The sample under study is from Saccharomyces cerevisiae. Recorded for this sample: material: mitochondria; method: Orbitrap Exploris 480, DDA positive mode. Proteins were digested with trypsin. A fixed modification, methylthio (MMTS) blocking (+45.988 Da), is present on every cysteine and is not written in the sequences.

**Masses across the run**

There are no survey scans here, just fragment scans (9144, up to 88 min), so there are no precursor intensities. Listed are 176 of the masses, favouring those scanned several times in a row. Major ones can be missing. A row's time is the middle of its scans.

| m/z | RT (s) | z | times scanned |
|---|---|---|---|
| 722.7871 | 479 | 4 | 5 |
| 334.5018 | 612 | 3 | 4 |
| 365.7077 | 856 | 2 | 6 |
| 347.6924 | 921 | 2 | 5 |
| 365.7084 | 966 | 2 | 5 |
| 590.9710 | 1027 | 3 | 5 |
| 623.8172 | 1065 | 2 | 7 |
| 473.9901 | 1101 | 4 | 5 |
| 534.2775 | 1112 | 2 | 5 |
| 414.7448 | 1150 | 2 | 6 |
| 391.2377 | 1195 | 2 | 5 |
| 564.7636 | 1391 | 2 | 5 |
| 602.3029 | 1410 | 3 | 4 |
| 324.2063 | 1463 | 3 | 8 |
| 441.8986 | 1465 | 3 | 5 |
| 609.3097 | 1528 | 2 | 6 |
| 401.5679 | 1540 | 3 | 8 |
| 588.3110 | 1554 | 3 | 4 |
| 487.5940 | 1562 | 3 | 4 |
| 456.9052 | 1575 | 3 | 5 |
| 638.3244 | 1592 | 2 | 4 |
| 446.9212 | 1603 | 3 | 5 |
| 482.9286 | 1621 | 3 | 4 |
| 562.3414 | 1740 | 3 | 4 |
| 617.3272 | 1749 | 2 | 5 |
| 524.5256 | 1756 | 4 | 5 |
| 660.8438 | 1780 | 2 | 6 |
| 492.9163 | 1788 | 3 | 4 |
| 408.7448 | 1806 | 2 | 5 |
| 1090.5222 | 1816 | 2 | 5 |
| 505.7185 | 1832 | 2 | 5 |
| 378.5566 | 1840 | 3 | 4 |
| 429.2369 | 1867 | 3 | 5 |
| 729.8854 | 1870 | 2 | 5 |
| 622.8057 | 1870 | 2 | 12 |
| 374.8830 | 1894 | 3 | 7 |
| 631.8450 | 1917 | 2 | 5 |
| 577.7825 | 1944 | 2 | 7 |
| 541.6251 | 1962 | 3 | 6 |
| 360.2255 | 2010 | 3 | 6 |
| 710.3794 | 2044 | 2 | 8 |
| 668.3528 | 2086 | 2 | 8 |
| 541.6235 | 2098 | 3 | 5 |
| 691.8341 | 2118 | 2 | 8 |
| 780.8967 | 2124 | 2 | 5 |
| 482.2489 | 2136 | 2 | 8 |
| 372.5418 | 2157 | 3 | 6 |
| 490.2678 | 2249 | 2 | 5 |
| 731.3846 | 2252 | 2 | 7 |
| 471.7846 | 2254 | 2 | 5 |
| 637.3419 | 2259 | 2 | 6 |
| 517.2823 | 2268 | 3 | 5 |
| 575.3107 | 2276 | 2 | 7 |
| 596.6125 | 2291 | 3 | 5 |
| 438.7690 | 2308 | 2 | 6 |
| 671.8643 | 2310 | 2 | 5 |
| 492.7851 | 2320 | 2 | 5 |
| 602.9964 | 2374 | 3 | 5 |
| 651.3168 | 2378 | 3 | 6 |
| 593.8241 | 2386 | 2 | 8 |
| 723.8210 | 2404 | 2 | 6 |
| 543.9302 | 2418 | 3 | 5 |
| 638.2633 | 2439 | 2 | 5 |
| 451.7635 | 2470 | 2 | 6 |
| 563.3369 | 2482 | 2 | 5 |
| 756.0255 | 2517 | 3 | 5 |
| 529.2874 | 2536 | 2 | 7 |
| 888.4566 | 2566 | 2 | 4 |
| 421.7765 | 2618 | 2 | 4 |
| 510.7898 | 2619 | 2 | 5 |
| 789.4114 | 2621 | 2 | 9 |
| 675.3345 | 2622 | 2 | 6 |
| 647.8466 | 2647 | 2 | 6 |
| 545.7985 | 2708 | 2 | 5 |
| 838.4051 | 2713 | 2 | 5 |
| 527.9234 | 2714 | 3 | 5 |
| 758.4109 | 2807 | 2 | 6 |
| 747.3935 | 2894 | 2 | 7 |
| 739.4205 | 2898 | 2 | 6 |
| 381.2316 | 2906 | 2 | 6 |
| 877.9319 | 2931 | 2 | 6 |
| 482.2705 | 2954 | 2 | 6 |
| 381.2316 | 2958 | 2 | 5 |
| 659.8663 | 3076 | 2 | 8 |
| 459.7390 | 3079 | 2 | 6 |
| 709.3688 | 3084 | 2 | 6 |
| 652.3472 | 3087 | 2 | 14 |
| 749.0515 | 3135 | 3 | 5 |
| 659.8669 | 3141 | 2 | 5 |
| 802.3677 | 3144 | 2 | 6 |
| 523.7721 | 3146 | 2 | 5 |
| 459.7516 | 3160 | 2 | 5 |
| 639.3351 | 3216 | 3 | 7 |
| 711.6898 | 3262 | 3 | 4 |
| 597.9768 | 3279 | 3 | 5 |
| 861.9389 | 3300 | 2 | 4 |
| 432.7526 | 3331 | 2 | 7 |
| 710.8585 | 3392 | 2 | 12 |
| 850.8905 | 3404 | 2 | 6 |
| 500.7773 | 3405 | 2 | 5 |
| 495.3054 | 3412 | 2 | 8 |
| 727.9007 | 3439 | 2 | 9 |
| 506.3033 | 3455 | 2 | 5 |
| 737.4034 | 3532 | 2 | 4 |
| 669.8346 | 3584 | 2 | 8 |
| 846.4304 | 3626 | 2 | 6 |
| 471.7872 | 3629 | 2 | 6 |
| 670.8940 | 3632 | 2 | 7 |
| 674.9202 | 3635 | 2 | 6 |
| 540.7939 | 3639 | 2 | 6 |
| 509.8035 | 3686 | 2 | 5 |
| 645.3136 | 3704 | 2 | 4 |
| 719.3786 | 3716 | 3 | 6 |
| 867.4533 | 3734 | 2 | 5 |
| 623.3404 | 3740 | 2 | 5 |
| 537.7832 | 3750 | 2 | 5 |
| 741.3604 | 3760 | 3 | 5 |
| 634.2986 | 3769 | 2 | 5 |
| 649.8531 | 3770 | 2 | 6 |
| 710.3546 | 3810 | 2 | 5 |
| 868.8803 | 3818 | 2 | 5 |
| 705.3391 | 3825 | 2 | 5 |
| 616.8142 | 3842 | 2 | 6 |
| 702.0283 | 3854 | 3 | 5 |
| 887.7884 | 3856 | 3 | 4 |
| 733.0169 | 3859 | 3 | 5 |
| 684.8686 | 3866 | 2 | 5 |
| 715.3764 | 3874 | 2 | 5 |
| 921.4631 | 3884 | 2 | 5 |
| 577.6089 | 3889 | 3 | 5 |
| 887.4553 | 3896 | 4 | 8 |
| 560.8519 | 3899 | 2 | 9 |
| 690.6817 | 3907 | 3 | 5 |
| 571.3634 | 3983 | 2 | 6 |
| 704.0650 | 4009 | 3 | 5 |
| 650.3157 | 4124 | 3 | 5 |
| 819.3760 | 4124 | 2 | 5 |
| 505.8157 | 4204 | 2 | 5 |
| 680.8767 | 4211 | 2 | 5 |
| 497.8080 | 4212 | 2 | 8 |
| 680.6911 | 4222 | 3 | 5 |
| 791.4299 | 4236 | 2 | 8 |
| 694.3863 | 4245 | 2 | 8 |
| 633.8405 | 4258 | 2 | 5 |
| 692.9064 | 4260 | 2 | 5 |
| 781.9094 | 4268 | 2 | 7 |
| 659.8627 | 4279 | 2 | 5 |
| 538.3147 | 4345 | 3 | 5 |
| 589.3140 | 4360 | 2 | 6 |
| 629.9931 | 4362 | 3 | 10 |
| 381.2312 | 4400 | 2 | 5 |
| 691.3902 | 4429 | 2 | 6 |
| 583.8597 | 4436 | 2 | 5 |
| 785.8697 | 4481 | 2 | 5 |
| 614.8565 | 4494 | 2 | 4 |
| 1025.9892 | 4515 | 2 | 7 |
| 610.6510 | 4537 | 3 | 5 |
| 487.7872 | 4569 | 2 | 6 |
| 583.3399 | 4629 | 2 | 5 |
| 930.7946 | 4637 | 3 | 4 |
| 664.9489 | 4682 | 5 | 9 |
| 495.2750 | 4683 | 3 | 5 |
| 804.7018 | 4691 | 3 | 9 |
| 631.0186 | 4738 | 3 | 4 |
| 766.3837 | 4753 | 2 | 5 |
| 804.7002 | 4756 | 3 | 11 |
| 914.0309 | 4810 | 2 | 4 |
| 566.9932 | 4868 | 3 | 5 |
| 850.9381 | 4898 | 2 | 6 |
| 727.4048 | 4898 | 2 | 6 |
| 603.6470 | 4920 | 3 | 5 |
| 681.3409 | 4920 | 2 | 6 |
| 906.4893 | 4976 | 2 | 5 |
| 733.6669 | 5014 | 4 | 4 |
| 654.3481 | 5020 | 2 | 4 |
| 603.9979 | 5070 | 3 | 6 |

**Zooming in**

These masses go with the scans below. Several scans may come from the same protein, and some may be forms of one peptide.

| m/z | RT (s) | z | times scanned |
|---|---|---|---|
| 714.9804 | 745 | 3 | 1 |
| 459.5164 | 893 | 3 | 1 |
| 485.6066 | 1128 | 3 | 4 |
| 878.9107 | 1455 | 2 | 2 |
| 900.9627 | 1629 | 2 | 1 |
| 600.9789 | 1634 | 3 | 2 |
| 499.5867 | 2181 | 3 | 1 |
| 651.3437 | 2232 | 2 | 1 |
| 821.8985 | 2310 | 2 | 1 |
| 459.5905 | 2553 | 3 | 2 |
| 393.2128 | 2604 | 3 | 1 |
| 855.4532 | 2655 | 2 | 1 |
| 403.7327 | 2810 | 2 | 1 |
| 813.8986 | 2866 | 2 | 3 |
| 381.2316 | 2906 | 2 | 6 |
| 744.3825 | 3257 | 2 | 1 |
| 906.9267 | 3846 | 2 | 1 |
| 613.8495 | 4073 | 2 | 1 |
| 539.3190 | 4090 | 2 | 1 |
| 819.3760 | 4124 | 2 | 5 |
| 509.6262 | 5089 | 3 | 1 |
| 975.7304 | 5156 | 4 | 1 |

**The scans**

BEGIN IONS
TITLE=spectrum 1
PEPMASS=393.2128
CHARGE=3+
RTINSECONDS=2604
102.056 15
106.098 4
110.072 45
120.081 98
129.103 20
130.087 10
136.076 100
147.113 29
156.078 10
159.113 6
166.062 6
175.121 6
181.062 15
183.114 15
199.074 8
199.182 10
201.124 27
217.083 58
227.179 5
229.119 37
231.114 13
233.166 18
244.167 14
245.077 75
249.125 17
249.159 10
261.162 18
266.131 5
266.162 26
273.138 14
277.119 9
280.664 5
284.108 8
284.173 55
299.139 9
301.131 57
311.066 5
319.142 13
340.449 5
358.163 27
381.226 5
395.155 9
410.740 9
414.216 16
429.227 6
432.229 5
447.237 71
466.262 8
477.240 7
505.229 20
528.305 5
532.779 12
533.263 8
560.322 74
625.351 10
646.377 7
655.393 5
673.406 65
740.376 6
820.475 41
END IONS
Peak assignments:
147.113 y1
284.173 y2
447.237 y3
560.322 y4
280.664 y4^2
673.406 y5
820.475 y6
410.740 y6^2
532.779 y8^2
229.119 b2
358.163 b3
505.229 b4
129.103 y1-H2O
130.087 y1-NH3
266.162 y2-H2O
429.227 y3-H2O
466.262 y7-H2O^2
201.124 a2
477.240 a4
217.083 internal-DE-CO
233.166 internal-FL-CO
245.077 internal-DE
249.125 internal-EF-CO
261.162 internal-FL
273.138 internal-YH-CO
277.119 internal-EF
301.131 internal-YH
414.216 internal-IYH
102.056 imm E
110.072 imm H
120.081 imm F
136.076 imm Y
Candidate peptides:
- LDEFLIYHK | 99%
Source protein: Small ribosomal subunit protein mS27 (MRP13, P12686)

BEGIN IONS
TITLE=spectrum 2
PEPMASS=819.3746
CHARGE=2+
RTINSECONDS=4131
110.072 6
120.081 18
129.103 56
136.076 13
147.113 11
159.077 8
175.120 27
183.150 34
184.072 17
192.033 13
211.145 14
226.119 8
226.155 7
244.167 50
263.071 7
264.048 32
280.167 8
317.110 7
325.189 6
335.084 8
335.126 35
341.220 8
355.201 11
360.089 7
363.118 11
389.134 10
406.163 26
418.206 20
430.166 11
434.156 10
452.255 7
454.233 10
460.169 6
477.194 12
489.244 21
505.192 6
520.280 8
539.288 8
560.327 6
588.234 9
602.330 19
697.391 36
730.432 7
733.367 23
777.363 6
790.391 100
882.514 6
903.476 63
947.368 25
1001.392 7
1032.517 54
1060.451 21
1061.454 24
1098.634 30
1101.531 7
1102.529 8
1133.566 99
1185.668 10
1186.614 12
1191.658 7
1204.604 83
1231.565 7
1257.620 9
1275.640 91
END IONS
Peak assignments:
175.120 y1
418.206 y4
489.244 y5
602.330 y6
733.367 y7
790.391 y8
903.476 y9
1032.517 y10
1133.566 y11
1204.604 y12
1275.640 y13
264.048 b3
363.118 b4
434.156 b5
505.192 b6
1257.620 y13-H2O
588.234 b7-H2O
406.163 a5
477.194 a6
Candidate peptides:
- GCGVAATELGMLAGADR | 99%
Source protein: 2-isopropylmalate synthase (LEU4, P06208) (or a close relative)

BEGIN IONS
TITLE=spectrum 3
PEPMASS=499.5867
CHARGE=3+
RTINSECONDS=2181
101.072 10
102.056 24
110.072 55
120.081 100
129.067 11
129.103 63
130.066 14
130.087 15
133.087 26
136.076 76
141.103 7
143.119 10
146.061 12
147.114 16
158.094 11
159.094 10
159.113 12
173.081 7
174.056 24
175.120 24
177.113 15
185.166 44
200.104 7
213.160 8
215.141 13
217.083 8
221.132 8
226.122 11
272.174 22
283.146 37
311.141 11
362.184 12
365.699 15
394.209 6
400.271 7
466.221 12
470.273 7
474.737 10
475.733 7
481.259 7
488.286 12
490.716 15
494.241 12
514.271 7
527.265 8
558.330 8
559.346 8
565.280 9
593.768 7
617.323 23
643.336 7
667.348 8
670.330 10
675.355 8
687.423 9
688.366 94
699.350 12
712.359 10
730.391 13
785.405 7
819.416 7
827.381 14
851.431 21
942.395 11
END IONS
Peak assignments:
175.120 y1
494.241 y4
565.280 y5
283.146 y5^2
712.359 y6
827.381 y7
942.395 y8
699.350 y12^2
213.160 b2
785.405 b7
158.094 y1-NH3
185.166 a2
120.081 imm F
Candidate peptides:
- VLVDKDDFATMSR | 99%
Source protein: Nuclear migration protein NUM1 (NUM1, Q00402)

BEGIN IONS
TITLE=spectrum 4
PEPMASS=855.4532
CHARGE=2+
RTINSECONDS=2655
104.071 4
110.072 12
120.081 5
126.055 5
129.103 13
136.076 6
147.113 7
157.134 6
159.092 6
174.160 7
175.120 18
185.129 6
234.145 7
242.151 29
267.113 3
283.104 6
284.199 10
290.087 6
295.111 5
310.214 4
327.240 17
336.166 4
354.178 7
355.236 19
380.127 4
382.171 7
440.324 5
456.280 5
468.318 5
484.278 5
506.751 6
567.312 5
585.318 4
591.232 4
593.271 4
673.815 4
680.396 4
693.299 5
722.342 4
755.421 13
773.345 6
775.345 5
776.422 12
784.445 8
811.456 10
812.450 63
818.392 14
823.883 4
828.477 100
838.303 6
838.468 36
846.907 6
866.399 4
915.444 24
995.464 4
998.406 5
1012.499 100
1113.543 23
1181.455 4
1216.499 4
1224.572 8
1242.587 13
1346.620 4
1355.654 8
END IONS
Peak assignments:
147.113 y1
593.271 y5
818.392 y7
915.444 y8
1012.499 y9
506.751 y9^2
1113.543 y10
1242.587 y11
1355.654 y12
185.129 b2
242.151 b3
355.236 b4
468.318 b5
129.103 y1-H2O
995.464 y9-NH3
1224.572 y11-H2O
680.396 b7-H2O
157.134 a2
327.240 a4
440.324 a5
284.199 internal-LGL
Candidate peptides:
- ALGLLETPPPQESTEK | 99%
Source protein: Small ribosomal subunit protein mS27 (MRP13, P12686)

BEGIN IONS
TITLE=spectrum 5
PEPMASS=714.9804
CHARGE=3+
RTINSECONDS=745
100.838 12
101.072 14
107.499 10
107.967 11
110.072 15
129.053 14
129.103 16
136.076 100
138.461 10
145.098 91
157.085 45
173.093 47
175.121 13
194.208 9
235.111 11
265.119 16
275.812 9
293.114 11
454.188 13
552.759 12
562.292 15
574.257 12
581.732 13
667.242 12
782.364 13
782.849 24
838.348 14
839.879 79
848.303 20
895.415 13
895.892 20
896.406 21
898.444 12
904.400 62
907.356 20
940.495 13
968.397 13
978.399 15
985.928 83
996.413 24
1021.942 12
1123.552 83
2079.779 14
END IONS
Peak assignments:
175.121 y1
898.444 y7
1123.552 y9
782.364 y13^2
839.879 y14^2
904.400 y15^2
985.928 y16^2
173.093 b2
895.892 y15-NH3^2
145.098 a2
235.111 internal-AY
265.119 internal-YE-CO
293.114 internal-YE
101.072 imm Q
110.072 imm H
136.076 imm Y
Candidate peptides:
- TAYEDSESHPQIEEQSHR | 90%
Source protein: Nuclear migration protein NUM1 (NUM1, Q00402)

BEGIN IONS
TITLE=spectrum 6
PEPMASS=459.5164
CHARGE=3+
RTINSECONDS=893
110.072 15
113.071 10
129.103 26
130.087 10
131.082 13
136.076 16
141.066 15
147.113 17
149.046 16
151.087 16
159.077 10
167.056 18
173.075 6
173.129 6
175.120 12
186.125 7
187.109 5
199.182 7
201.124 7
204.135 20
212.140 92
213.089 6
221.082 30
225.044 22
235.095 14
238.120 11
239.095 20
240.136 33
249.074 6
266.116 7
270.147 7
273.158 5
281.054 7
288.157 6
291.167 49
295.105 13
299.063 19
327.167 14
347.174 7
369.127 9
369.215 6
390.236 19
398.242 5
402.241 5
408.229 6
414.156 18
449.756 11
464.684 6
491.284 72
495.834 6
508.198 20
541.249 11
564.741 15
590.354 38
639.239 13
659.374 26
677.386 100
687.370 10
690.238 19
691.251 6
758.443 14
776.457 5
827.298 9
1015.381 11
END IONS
Peak assignments:
175.120 y1
541.249 y4
690.238 y5
827.298 y6
414.156 y6^2
464.684 y7^2
1015.381 y8
508.198 y8^2
564.741 y9^2
639.239 y10^2
249.074 b2
221.082 a2
110.072 imm H
Candidate peptides:
- VCISTHCHNDR | 99%
Source protein: 2-isopropylmalate synthase (LEU4, P06208) (or a close relative)

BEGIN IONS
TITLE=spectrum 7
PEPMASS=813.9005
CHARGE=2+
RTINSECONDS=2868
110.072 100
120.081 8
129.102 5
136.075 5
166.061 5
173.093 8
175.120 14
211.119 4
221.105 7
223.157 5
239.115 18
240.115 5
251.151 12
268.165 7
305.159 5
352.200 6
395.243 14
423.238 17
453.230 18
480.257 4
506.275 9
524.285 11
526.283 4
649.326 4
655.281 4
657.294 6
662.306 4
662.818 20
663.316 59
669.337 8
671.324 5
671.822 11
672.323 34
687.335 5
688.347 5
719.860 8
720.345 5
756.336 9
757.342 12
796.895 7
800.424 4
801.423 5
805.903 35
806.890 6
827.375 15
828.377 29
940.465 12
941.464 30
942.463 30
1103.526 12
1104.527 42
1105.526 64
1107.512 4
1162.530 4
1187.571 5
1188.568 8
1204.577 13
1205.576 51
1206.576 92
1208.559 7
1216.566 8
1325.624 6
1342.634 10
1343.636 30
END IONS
Peak assignments:
175.120 y1
453.230 y3
655.281 y5
756.336 y6
827.375 y7
940.465 y8
1103.526 y9
1204.577 y10
671.324 y11^2
173.093 b2
423.238 b4
524.285 b5
687.335 b6
800.424 b7
305.159 y2-NH3
662.306 y11-H2O^2
268.165 b3-H2O
506.275 b5-H2O
669.337 b6-H2O
395.243 a4
352.200 internal-TIH
110.072 imm H
120.081 imm F
136.075 imm Y
Candidate peptides:
- ATIHTYLATSDMFR | 99%
Source protein: 2-isopropylmalate synthase (LEU4, P06208) (or a close relative)

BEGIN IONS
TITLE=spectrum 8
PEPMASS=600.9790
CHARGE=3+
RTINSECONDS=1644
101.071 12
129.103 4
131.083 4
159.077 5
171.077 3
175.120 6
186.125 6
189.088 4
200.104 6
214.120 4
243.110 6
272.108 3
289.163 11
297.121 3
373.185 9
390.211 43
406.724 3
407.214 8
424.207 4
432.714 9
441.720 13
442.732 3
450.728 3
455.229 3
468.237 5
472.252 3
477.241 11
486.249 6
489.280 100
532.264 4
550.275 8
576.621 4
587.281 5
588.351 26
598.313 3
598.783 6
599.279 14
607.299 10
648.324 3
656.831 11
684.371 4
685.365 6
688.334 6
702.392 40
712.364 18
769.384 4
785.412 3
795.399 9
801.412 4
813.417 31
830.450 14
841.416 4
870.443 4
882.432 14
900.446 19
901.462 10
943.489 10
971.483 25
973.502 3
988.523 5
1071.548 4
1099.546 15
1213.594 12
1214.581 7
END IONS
Peak assignments:
175.120 y1
289.163 y3
390.211 y4
489.280 y5
588.351 y6
702.392 y7
830.450 y8
988.523 y10
373.185 b3
599.279 b5
712.364 b6
813.417 b7
407.214 b7^2
900.446 b8
450.728 b8^2
971.483 b9
486.249 b9^2
1099.546 b10
550.275 b10^2
1213.594 b11
607.299 b11^2
656.831 b12^2
785.412 b15^2
472.252 y5-NH3
684.371 y7-H2O
685.365 y7-NH3
406.724 y8-H2O^2
442.732 y9-NH3^2
1071.548 y11-H2O
795.399 b7-H2O
882.432 b8-H2O
441.720 b8-H2O^2
477.241 b9-H2O^2
598.783 b11-NH3^2
648.324 b12-NH3^2
189.088 a2
943.489 a9
131.083 internal-SA-CO
159.077 internal-SA
186.125 internal-NV-CO
200.104 internal-AQ
214.120 internal-NV
243.110 internal-QN
101.071 imm Q
Candidate peptides:
- SERPELTSAQNVVTGGR | 99%
Source protein: Probable electron transfer flavoprotein subunit alpha, mitochondrial (AIM45, Q12480)

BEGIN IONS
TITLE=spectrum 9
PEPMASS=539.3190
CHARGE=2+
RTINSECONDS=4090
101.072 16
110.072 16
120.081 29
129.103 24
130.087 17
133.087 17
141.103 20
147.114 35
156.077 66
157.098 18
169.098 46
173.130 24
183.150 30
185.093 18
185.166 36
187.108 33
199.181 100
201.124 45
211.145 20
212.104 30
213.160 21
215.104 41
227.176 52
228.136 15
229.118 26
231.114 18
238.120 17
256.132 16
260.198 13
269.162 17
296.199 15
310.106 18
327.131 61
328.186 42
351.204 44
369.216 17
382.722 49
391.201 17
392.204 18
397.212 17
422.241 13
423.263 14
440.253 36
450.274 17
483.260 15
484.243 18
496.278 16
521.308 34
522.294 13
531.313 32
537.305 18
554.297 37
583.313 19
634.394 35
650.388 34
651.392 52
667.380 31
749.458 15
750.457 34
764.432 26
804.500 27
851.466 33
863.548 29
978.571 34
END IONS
Peak assignments:
156.077 y1
269.162 y2
483.260 y4
554.297 y5
667.380 y6
764.432 y7
382.722 y7^2
851.466 y8
227.176 b2
296.199 b3-H2O
199.181 a2
328.186 internal-DVL
369.216 internal-SPLA
397.212 internal-PLAD
496.278 internal-PLADV
110.072 imm H
Candidate peptides:
- LLSPLADVLH | 99%
Source protein: Probable electron transfer flavoprotein subunit alpha, mitochondrial (AIM45, Q12480)

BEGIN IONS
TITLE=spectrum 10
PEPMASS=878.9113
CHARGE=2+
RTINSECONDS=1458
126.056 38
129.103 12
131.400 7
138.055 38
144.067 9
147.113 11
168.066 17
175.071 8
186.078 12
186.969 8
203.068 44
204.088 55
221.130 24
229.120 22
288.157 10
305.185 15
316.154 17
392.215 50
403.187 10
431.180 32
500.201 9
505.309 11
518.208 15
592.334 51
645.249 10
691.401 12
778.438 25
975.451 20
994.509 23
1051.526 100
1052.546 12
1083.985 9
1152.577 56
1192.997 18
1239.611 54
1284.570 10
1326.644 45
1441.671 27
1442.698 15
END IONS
Peak assignments:
147.113 y1
305.185 y3
392.215 y4
592.334 y6
691.401 y7
778.438 y8
994.509 y10
1051.526 y11
1152.577 y12
1239.611 y13
1326.644 y14
1441.671 y15
203.068 b2
316.154 b3
431.180 b4
518.208 b5
129.103 y1-H2O
500.201 b5-H2O
175.071 a2
288.157 a3
229.120 internal-DI
Candidate peptides:
- SDIDSSTGDTSVSISGTK | 99%
Source protein: GTP-binding protein RHO4 (RHO4, Q00246)

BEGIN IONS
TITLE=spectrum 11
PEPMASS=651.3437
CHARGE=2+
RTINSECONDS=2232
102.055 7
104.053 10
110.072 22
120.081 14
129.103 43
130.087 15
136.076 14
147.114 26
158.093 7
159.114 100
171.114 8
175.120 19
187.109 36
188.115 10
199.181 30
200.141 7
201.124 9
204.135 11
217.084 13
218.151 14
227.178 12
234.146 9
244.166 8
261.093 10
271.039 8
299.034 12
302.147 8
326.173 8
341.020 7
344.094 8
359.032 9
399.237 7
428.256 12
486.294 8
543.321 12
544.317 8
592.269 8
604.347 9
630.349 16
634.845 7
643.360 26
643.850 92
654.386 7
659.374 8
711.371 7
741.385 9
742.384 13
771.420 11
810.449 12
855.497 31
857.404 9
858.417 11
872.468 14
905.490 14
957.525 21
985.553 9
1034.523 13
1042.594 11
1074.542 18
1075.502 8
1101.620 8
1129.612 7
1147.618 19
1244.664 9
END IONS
Peak assignments:
147.114 y1
218.151 y2
659.374 y6
855.497 y8
428.256 y8^2
187.109 b2
129.103 y1-H2O
130.087 y1-NH3
200.141 y2-H2O
201.124 y2-NH3
159.114 a2
326.173 internal-EPV
102.055 imm E
104.053 imm M
Candidate peptides:
- SVMEPVEVVNAK | 90%
Source protein: tRNA pseudouridine(38/39) synthase (DEG1, P31115)

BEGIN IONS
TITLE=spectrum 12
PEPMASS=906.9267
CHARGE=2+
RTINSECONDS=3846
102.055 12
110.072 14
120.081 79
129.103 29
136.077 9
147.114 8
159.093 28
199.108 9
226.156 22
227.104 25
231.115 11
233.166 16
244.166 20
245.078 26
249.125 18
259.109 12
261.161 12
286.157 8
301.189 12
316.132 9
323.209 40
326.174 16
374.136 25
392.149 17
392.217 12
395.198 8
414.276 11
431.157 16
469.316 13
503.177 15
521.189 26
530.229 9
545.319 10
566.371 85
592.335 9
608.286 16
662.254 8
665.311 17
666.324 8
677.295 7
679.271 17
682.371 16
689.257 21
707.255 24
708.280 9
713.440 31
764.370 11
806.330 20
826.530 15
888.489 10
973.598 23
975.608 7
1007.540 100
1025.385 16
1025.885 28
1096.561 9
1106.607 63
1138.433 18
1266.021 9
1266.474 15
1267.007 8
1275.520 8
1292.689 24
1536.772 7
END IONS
Peak assignments:
147.114 y1
244.166 y2
301.189 y3
414.276 y4
545.319 y5
682.371 y6
1007.540 y9
1106.607 y10
1292.689 y11
1536.772 y13
392.149 b3
521.189 b4
707.255 b5
806.330 b6
129.103 y1-H2O
226.156 y2-H2O
259.109 b2-H2O
374.136 b3-H2O
503.177 b4-H2O
689.257 b5-H2O
102.055 a1
249.125 a2
679.271 a5
199.108 internal-PE-CO
227.104 internal-PE
245.078 internal-DE
286.157 internal-WV
316.132 internal-EW
326.174 internal-VPE
431.157 internal-DEW
530.229 internal-DEWV
608.286 internal-PEHML
665.311 internal-PEHMLG
110.072 imm H
120.081 imm F
159.093 imm W
Candidate peptides:
- EFDEWVVPEHMLGPK | 90%
Source protein: Fumarate hydratase, mitochondrial (FUM1, P08417)

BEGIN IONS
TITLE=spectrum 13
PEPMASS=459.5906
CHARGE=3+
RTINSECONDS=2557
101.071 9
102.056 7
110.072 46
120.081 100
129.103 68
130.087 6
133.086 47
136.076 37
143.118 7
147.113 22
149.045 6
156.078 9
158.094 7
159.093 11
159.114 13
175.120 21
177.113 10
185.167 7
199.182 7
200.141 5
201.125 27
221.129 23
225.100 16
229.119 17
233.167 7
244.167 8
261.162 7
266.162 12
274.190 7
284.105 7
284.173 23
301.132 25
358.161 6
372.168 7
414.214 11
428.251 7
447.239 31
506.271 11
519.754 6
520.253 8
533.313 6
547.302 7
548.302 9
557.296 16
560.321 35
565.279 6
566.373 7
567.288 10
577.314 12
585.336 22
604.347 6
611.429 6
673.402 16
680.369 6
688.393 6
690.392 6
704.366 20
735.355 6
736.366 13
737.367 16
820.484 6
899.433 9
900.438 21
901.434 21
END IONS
Compared with scan 1, this peptide measures about 199.13 Da heavier. Shared peaks include that scan's y1, y2, y3, y4, y5 and y6. Moved by the same mass: scan 1's b2 to 428.251 (b4 here), b3 to 557.296 (b5 here), b4 to 704.366 (b6 here).
Peak assignments:
147.113 y1
284.173 y2
447.239 y3
560.321 y4
673.402 y5
820.484 y6
200.141 b2
428.251 b4
557.296 b5
704.366 b6
547.302 b9^2
129.103 y1-H2O
130.087 y1-NH3
266.162 y2-H2O
358.161 internal-LDE
414.214 internal-IYH
102.056 imm E
110.072 imm H
120.081 imm F
136.076 imm Y
Candidate peptides:
- AKLDEFLIYHK | 99%
Source protein: Small ribosomal subunit protein mS27 (MRP13, P12686)

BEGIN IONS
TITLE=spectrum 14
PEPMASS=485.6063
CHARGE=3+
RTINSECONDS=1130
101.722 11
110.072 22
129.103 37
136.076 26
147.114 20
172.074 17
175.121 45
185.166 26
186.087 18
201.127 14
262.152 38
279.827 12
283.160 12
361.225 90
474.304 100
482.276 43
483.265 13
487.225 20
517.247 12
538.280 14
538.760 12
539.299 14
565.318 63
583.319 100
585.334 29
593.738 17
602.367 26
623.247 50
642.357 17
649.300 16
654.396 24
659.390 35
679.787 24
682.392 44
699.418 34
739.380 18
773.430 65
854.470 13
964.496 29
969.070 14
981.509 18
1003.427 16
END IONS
Peak assignments: no assignments
Candidate peptides: unassigned

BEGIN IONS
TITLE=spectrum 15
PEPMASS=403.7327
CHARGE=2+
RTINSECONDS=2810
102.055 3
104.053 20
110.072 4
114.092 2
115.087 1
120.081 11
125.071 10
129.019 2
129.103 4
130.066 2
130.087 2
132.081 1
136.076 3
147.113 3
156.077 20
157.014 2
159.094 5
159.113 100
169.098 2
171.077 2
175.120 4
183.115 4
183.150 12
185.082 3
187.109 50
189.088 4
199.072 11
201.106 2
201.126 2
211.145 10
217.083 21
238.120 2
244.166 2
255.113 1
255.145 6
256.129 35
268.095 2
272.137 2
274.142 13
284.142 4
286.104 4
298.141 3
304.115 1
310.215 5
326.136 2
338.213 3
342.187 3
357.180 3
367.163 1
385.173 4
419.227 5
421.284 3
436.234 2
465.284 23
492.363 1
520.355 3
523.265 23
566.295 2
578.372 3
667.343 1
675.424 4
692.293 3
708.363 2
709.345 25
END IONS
Peak assignments:
156.077 y1
255.145 y2
465.284 y4
578.372 y5
675.424 y6
338.213 y6^2
342.187 b3
201.106 a2
104.053 imm M
110.072 imm H
Candidate peptides:
- MPLPLVH | 75%
Source protein: Fumarate hydratase, mitochondrial (FUM1, P08417), if the peptide is right

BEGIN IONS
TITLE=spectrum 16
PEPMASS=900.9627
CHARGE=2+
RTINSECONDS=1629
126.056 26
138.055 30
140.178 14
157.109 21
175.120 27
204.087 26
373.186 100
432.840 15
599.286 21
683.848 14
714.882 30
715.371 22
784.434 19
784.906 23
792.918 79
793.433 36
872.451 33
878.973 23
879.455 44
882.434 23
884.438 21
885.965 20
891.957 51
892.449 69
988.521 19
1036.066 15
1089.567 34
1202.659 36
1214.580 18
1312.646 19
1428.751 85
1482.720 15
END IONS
The same neutral mass as scan 8, in a different charge state and at about the same time. Recurring here: that scan's b3, b5, y1 and y10.
Peak assignments:
175.120 y1
988.521 y10
1089.567 y11
1202.659 y12
1428.751 y14
714.882 y14^2
792.918 y15^2
373.186 b3
599.286 b5
1312.646 b12
157.109 y1-H2O
882.434 b8-H2O
891.957 parent-H2O^2
892.449 parent-NH3^2
Candidate peptides:
- SERPELTSAQNVVTGGR | 90%
Source protein: Probable electron transfer flavoprotein subunit alpha, mitochondrial (AIM45, Q12480)

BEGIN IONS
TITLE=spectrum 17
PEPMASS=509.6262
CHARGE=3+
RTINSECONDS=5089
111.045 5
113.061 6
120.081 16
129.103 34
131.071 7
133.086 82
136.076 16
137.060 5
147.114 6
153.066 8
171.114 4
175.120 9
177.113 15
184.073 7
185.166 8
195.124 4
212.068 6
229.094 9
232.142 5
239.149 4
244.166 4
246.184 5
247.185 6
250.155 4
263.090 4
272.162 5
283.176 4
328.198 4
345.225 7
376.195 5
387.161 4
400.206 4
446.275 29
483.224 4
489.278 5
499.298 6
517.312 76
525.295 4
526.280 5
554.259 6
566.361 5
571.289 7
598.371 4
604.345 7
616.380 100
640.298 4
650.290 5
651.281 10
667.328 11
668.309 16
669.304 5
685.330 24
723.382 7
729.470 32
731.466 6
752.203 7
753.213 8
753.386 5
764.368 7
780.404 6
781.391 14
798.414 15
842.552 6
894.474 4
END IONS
Peak assignments:
175.120 y1
232.142 y2
345.225 y3
446.275 y4
517.312 y5
616.380 y6
729.470 y7
842.552 y8
229.094 b2
387.161 b4
571.289 b6
685.330 b7
798.414 b8
328.198 y3-NH3
499.298 y5-H2O
250.155 y5-H2O^2
598.371 y6-H2O
212.068 b2-NH3
483.224 b5-NH3
554.259 b6-NH3
668.309 b7-NH3
780.404 b8-H2O
781.391 b8-NH3
894.474 b9-NH3
171.114 internal-GL
272.162 internal-TGL
Candidate peptides:
- NNTGLANILVATLGR | 99%
Source protein: Small ribosomal subunit protein mS27 (MRP13, P12686)

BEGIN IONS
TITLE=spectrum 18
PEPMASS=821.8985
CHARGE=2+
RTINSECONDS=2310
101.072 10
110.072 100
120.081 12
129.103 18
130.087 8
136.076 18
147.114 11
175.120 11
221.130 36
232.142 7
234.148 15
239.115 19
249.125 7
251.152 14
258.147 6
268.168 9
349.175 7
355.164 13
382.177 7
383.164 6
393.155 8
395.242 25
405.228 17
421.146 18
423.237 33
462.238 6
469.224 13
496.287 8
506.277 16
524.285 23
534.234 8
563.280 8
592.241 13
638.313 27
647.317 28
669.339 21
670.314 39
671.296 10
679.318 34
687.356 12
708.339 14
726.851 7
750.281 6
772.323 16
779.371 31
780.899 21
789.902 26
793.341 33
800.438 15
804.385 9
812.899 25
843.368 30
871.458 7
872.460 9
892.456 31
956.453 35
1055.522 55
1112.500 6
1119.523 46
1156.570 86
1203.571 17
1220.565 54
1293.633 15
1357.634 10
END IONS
Against scan 7, the neutral mass is about 16.00 Da heavier. Shared peaks include that scan's b4, b5, b7 and y1. Moved by the same mass: that scan's y3 to 469.224, y6 to 772.323, y7 to 843.368, y8 to 956.453, y9 to 1119.523.
Peak assignments:
175.120 y1
469.224 y3
772.323 y6
843.368 y7
956.453 y8
1119.523 y9
1220.565 y10
1357.634 y11
679.318 y11^2
423.237 b4
524.285 b5
687.356 b6
800.438 b7
871.458 b8
708.339 y6-CH4SO
779.371 y7-CH4SO
892.456 y8-CH4SO
1055.522 y9-CH4SO
1293.633 y11-CH4SO
647.317 y11-CH4SO^2
670.314 y11-H2O^2
726.851 y12-H2O^2
268.168 b3-H2O
405.228 b4-H2O
506.277 b5-H2O
669.339 b6-H2O
1156.570 b11-H2O
395.242 a4
496.287 a5
789.902 parent-CH4SO^2
812.899 parent-H2O^2
239.115 internal-HT
251.152 internal-IH
110.072 imm H
120.081 imm F
136.076 imm Y
Candidate peptides:
- ATIHTYLATSDM(+15.99)FR | 99%
Source protein: 2-isopropylmalate synthase (LEU4, P06208) (or a close relative)

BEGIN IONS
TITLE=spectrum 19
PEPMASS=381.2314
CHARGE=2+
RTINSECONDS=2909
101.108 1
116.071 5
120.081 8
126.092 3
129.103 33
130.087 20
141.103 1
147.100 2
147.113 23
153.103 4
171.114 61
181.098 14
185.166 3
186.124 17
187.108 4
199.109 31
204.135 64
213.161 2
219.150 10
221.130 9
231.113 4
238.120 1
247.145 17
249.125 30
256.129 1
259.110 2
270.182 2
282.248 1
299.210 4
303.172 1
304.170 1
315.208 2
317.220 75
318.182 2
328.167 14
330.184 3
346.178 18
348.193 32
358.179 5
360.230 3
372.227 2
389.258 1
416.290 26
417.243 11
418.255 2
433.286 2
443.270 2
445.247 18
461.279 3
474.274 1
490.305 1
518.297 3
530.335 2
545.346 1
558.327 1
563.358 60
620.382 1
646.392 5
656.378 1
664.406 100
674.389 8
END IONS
Peak assignments:
147.113 y1
204.135 y2
247.145 b2
348.193 b3
461.279 b4
558.327 b5
129.103 y1-H2O
130.087 y1-NH3
186.124 y2-H2O
187.108 y2-NH3
330.184 b3-H2O
443.270 b4-H2O
219.150 a2
433.286 a4
530.335 a5
372.227 parent-H2O^2
101.108 imm K
120.081 imm F
Candidate peptides:
- VFTIPGK | 65%
- FVLTPGK | 25%
Source protein: MAL-activator protein (MAL33, A6ZKJ5), if the peptide is right

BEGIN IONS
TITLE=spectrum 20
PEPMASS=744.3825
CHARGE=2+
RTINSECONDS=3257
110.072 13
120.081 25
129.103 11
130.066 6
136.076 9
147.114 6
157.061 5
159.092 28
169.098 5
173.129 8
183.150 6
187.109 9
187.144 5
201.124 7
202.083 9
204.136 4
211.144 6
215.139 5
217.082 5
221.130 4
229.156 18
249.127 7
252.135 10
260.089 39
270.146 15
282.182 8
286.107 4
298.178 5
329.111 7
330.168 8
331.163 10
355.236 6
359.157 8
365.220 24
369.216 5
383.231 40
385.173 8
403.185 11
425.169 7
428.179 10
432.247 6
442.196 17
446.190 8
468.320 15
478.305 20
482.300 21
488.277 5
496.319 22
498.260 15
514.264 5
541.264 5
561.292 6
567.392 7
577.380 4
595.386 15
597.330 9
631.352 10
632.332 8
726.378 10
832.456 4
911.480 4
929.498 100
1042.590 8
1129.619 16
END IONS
Peak assignments:
147.114 y1
204.136 y2
432.247 y4
561.292 y5
632.332 y6
832.456 y8
929.498 y9
1042.590 y10
1129.619 y11
260.089 b3
359.157 b4
446.190 b5
129.103 y1-H2O
187.109 y2-NH3
911.480 y9-H2O
428.179 b5-H2O
541.264 b6-H2O
331.163 a4
298.178 internal-SIP
369.216 internal-PSLA
498.260 internal-PSLAE
597.330 internal-PSLAEV
Candidate peptides:
- SGDVSIPSLAEVEGK | 99%
Source protein: 2-isopropylmalate synthase (LEU4, P06208)

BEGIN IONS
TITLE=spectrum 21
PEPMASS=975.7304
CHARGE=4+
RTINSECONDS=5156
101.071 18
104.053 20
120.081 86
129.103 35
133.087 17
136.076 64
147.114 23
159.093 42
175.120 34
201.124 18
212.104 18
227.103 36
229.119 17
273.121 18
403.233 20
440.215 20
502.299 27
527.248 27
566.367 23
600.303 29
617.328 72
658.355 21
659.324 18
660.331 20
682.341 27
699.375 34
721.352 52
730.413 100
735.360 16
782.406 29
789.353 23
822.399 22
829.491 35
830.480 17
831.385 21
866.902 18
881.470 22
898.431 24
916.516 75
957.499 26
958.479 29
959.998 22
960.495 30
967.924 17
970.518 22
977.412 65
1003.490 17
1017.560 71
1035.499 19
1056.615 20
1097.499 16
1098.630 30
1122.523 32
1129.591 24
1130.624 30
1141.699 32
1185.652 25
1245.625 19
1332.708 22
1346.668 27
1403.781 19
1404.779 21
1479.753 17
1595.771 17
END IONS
Peak assignments:
175.120 y1
403.233 y3
502.299 y4
617.328 y5
730.413 y6
829.491 y7
916.516 y8
1017.560 y9
1332.708 y12
959.998 y17^2
273.121 b3
600.303 b6
699.375 b7
970.518 b10
1346.668 b13
658.355 y12-NH3^2
682.341 b7-NH3
782.406 b8-H2O
881.470 b9-H2O
201.124 internal-VT
212.104 internal-PN
229.119 internal-DL
440.215 internal-PNLD
101.071 imm Q
104.053 imm M
120.081 imm F
136.076 imm Y
960.495 y17^2+i
Candidate peptides:
- TGNVDLVTVAMNMYTQGVSPNLDFSDLTSVLDVVER | 99%
Source protein: 2-isopropylmalate synthase (LEU4, P06208)

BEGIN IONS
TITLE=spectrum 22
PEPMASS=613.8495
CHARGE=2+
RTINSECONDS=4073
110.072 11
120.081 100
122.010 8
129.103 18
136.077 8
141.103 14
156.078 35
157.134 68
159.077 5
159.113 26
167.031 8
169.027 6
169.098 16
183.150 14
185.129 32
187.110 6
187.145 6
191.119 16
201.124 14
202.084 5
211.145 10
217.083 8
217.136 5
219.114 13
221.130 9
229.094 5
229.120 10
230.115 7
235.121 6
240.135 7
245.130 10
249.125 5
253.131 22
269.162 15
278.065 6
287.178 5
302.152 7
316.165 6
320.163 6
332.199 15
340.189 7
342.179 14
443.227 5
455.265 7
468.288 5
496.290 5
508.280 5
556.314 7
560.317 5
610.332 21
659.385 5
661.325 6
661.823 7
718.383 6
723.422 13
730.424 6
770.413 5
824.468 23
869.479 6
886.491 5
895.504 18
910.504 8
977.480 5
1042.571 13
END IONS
Peak assignments:
156.078 y1
269.162 y2
496.290 y4
610.332 y5
723.422 y6
824.468 y7
895.504 y8
1042.571 y9
185.129 b2
332.199 b3
157.134 a2
191.119 internal-FA-CO
219.114 internal-FA
229.094 internal-NN
302.152 internal-FAT-H2O
320.163 internal-FAT
342.179 internal-INN
443.227 internal-TINN
455.265 internal-INNI
110.072 imm H
120.081 imm F
Candidate peptides:
- AIFATINNIIH | 99%
Source protein: 2-isopropylmalate synthase (LEU4, P06208)

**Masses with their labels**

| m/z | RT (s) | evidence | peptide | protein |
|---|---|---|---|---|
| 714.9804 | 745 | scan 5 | TAYEDSESHPQIEEQSHR | NUM1 |
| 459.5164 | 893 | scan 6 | VCISTHCHNDR | LEU4 (or a close relative) |
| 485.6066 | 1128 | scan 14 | unknown | - |
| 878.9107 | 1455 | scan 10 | SDIDSSTGDTSVSISGTK | RHO4 |
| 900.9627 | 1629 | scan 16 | SERPELTSAQNVVTGGR | AIM45 |
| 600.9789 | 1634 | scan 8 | SERPELTSAQNVVTGGR | AIM45 |
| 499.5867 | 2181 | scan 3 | VLVDKDDFATMSR | NUM1 |
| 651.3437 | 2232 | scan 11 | SVMEPVEVVNAK | DEG1 |
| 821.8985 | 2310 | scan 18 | ATIHTYLATSDM(+15.99)FR | LEU4 (or a close relative) |
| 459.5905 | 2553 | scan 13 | AKLDEFLIYHK | MRP13 |
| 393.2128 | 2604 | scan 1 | LDEFLIYHK | MRP13 |
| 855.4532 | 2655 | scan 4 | ALGLLETPPPQESTEK | MRP13 |
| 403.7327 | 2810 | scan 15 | MPLPLVH (uncertain) | FUM1, if the peptide is right |
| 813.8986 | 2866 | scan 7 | ATIHTYLATSDMFR | LEU4 (or a close relative) |
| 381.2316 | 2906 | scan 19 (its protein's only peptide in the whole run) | VFTIPGK (uncertain) | MAL33, if the peptide is right (rests on one peptide) |
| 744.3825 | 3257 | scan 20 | SGDVSIPSLAEVEGK | LEU4 |
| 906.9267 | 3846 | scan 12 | EFDEWVVPEHMLGPK | FUM1 |
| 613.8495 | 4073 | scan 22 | AIFATINNIIH | LEU4 |
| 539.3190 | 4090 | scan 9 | LLSPLADVLH | AIM45 |
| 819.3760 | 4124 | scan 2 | GCGVAATELGMLAGADR | LEU4 (or a close relative) |
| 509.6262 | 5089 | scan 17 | NNTGLANILVATLGR | MRP13 |
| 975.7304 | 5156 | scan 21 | TGNVDLVTVAMNMYTQGVSPNLDFSDLTSVLDVVER | LEU4 |

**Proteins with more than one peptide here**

- Scans 1, 4, 13 and 17: 4 peptides of Small ribosomal subunit protein mS27 (MRP13, P12686). These scans cover residues 46-56, 223-237 and 321-336 of its 339 residues.
- Scans 2, 6, 7, 18, 20, 21 and 22: 6 peptides of 2-isopropylmalate synthase (LEU4, P06208). These scans cover residues 151-164, 270-297, 309-344 and 586-611 of its 619 residues. 3 of the peptides could also come from a close relative.
- Scans 3 and 5: 2 peptides of Nuclear migration protein NUM1 (NUM1, Q00402). These scans cover residues 1967-1979 and 2487-2504 of its 2748 residues.
- Scans 8, 9 and 16: 2 peptides of Probable electron transfer flavoprotein subunit alpha, mitochondrial (AIM45, Q12480). These scans cover residues 216-232 and 243-252 of its 344 residues.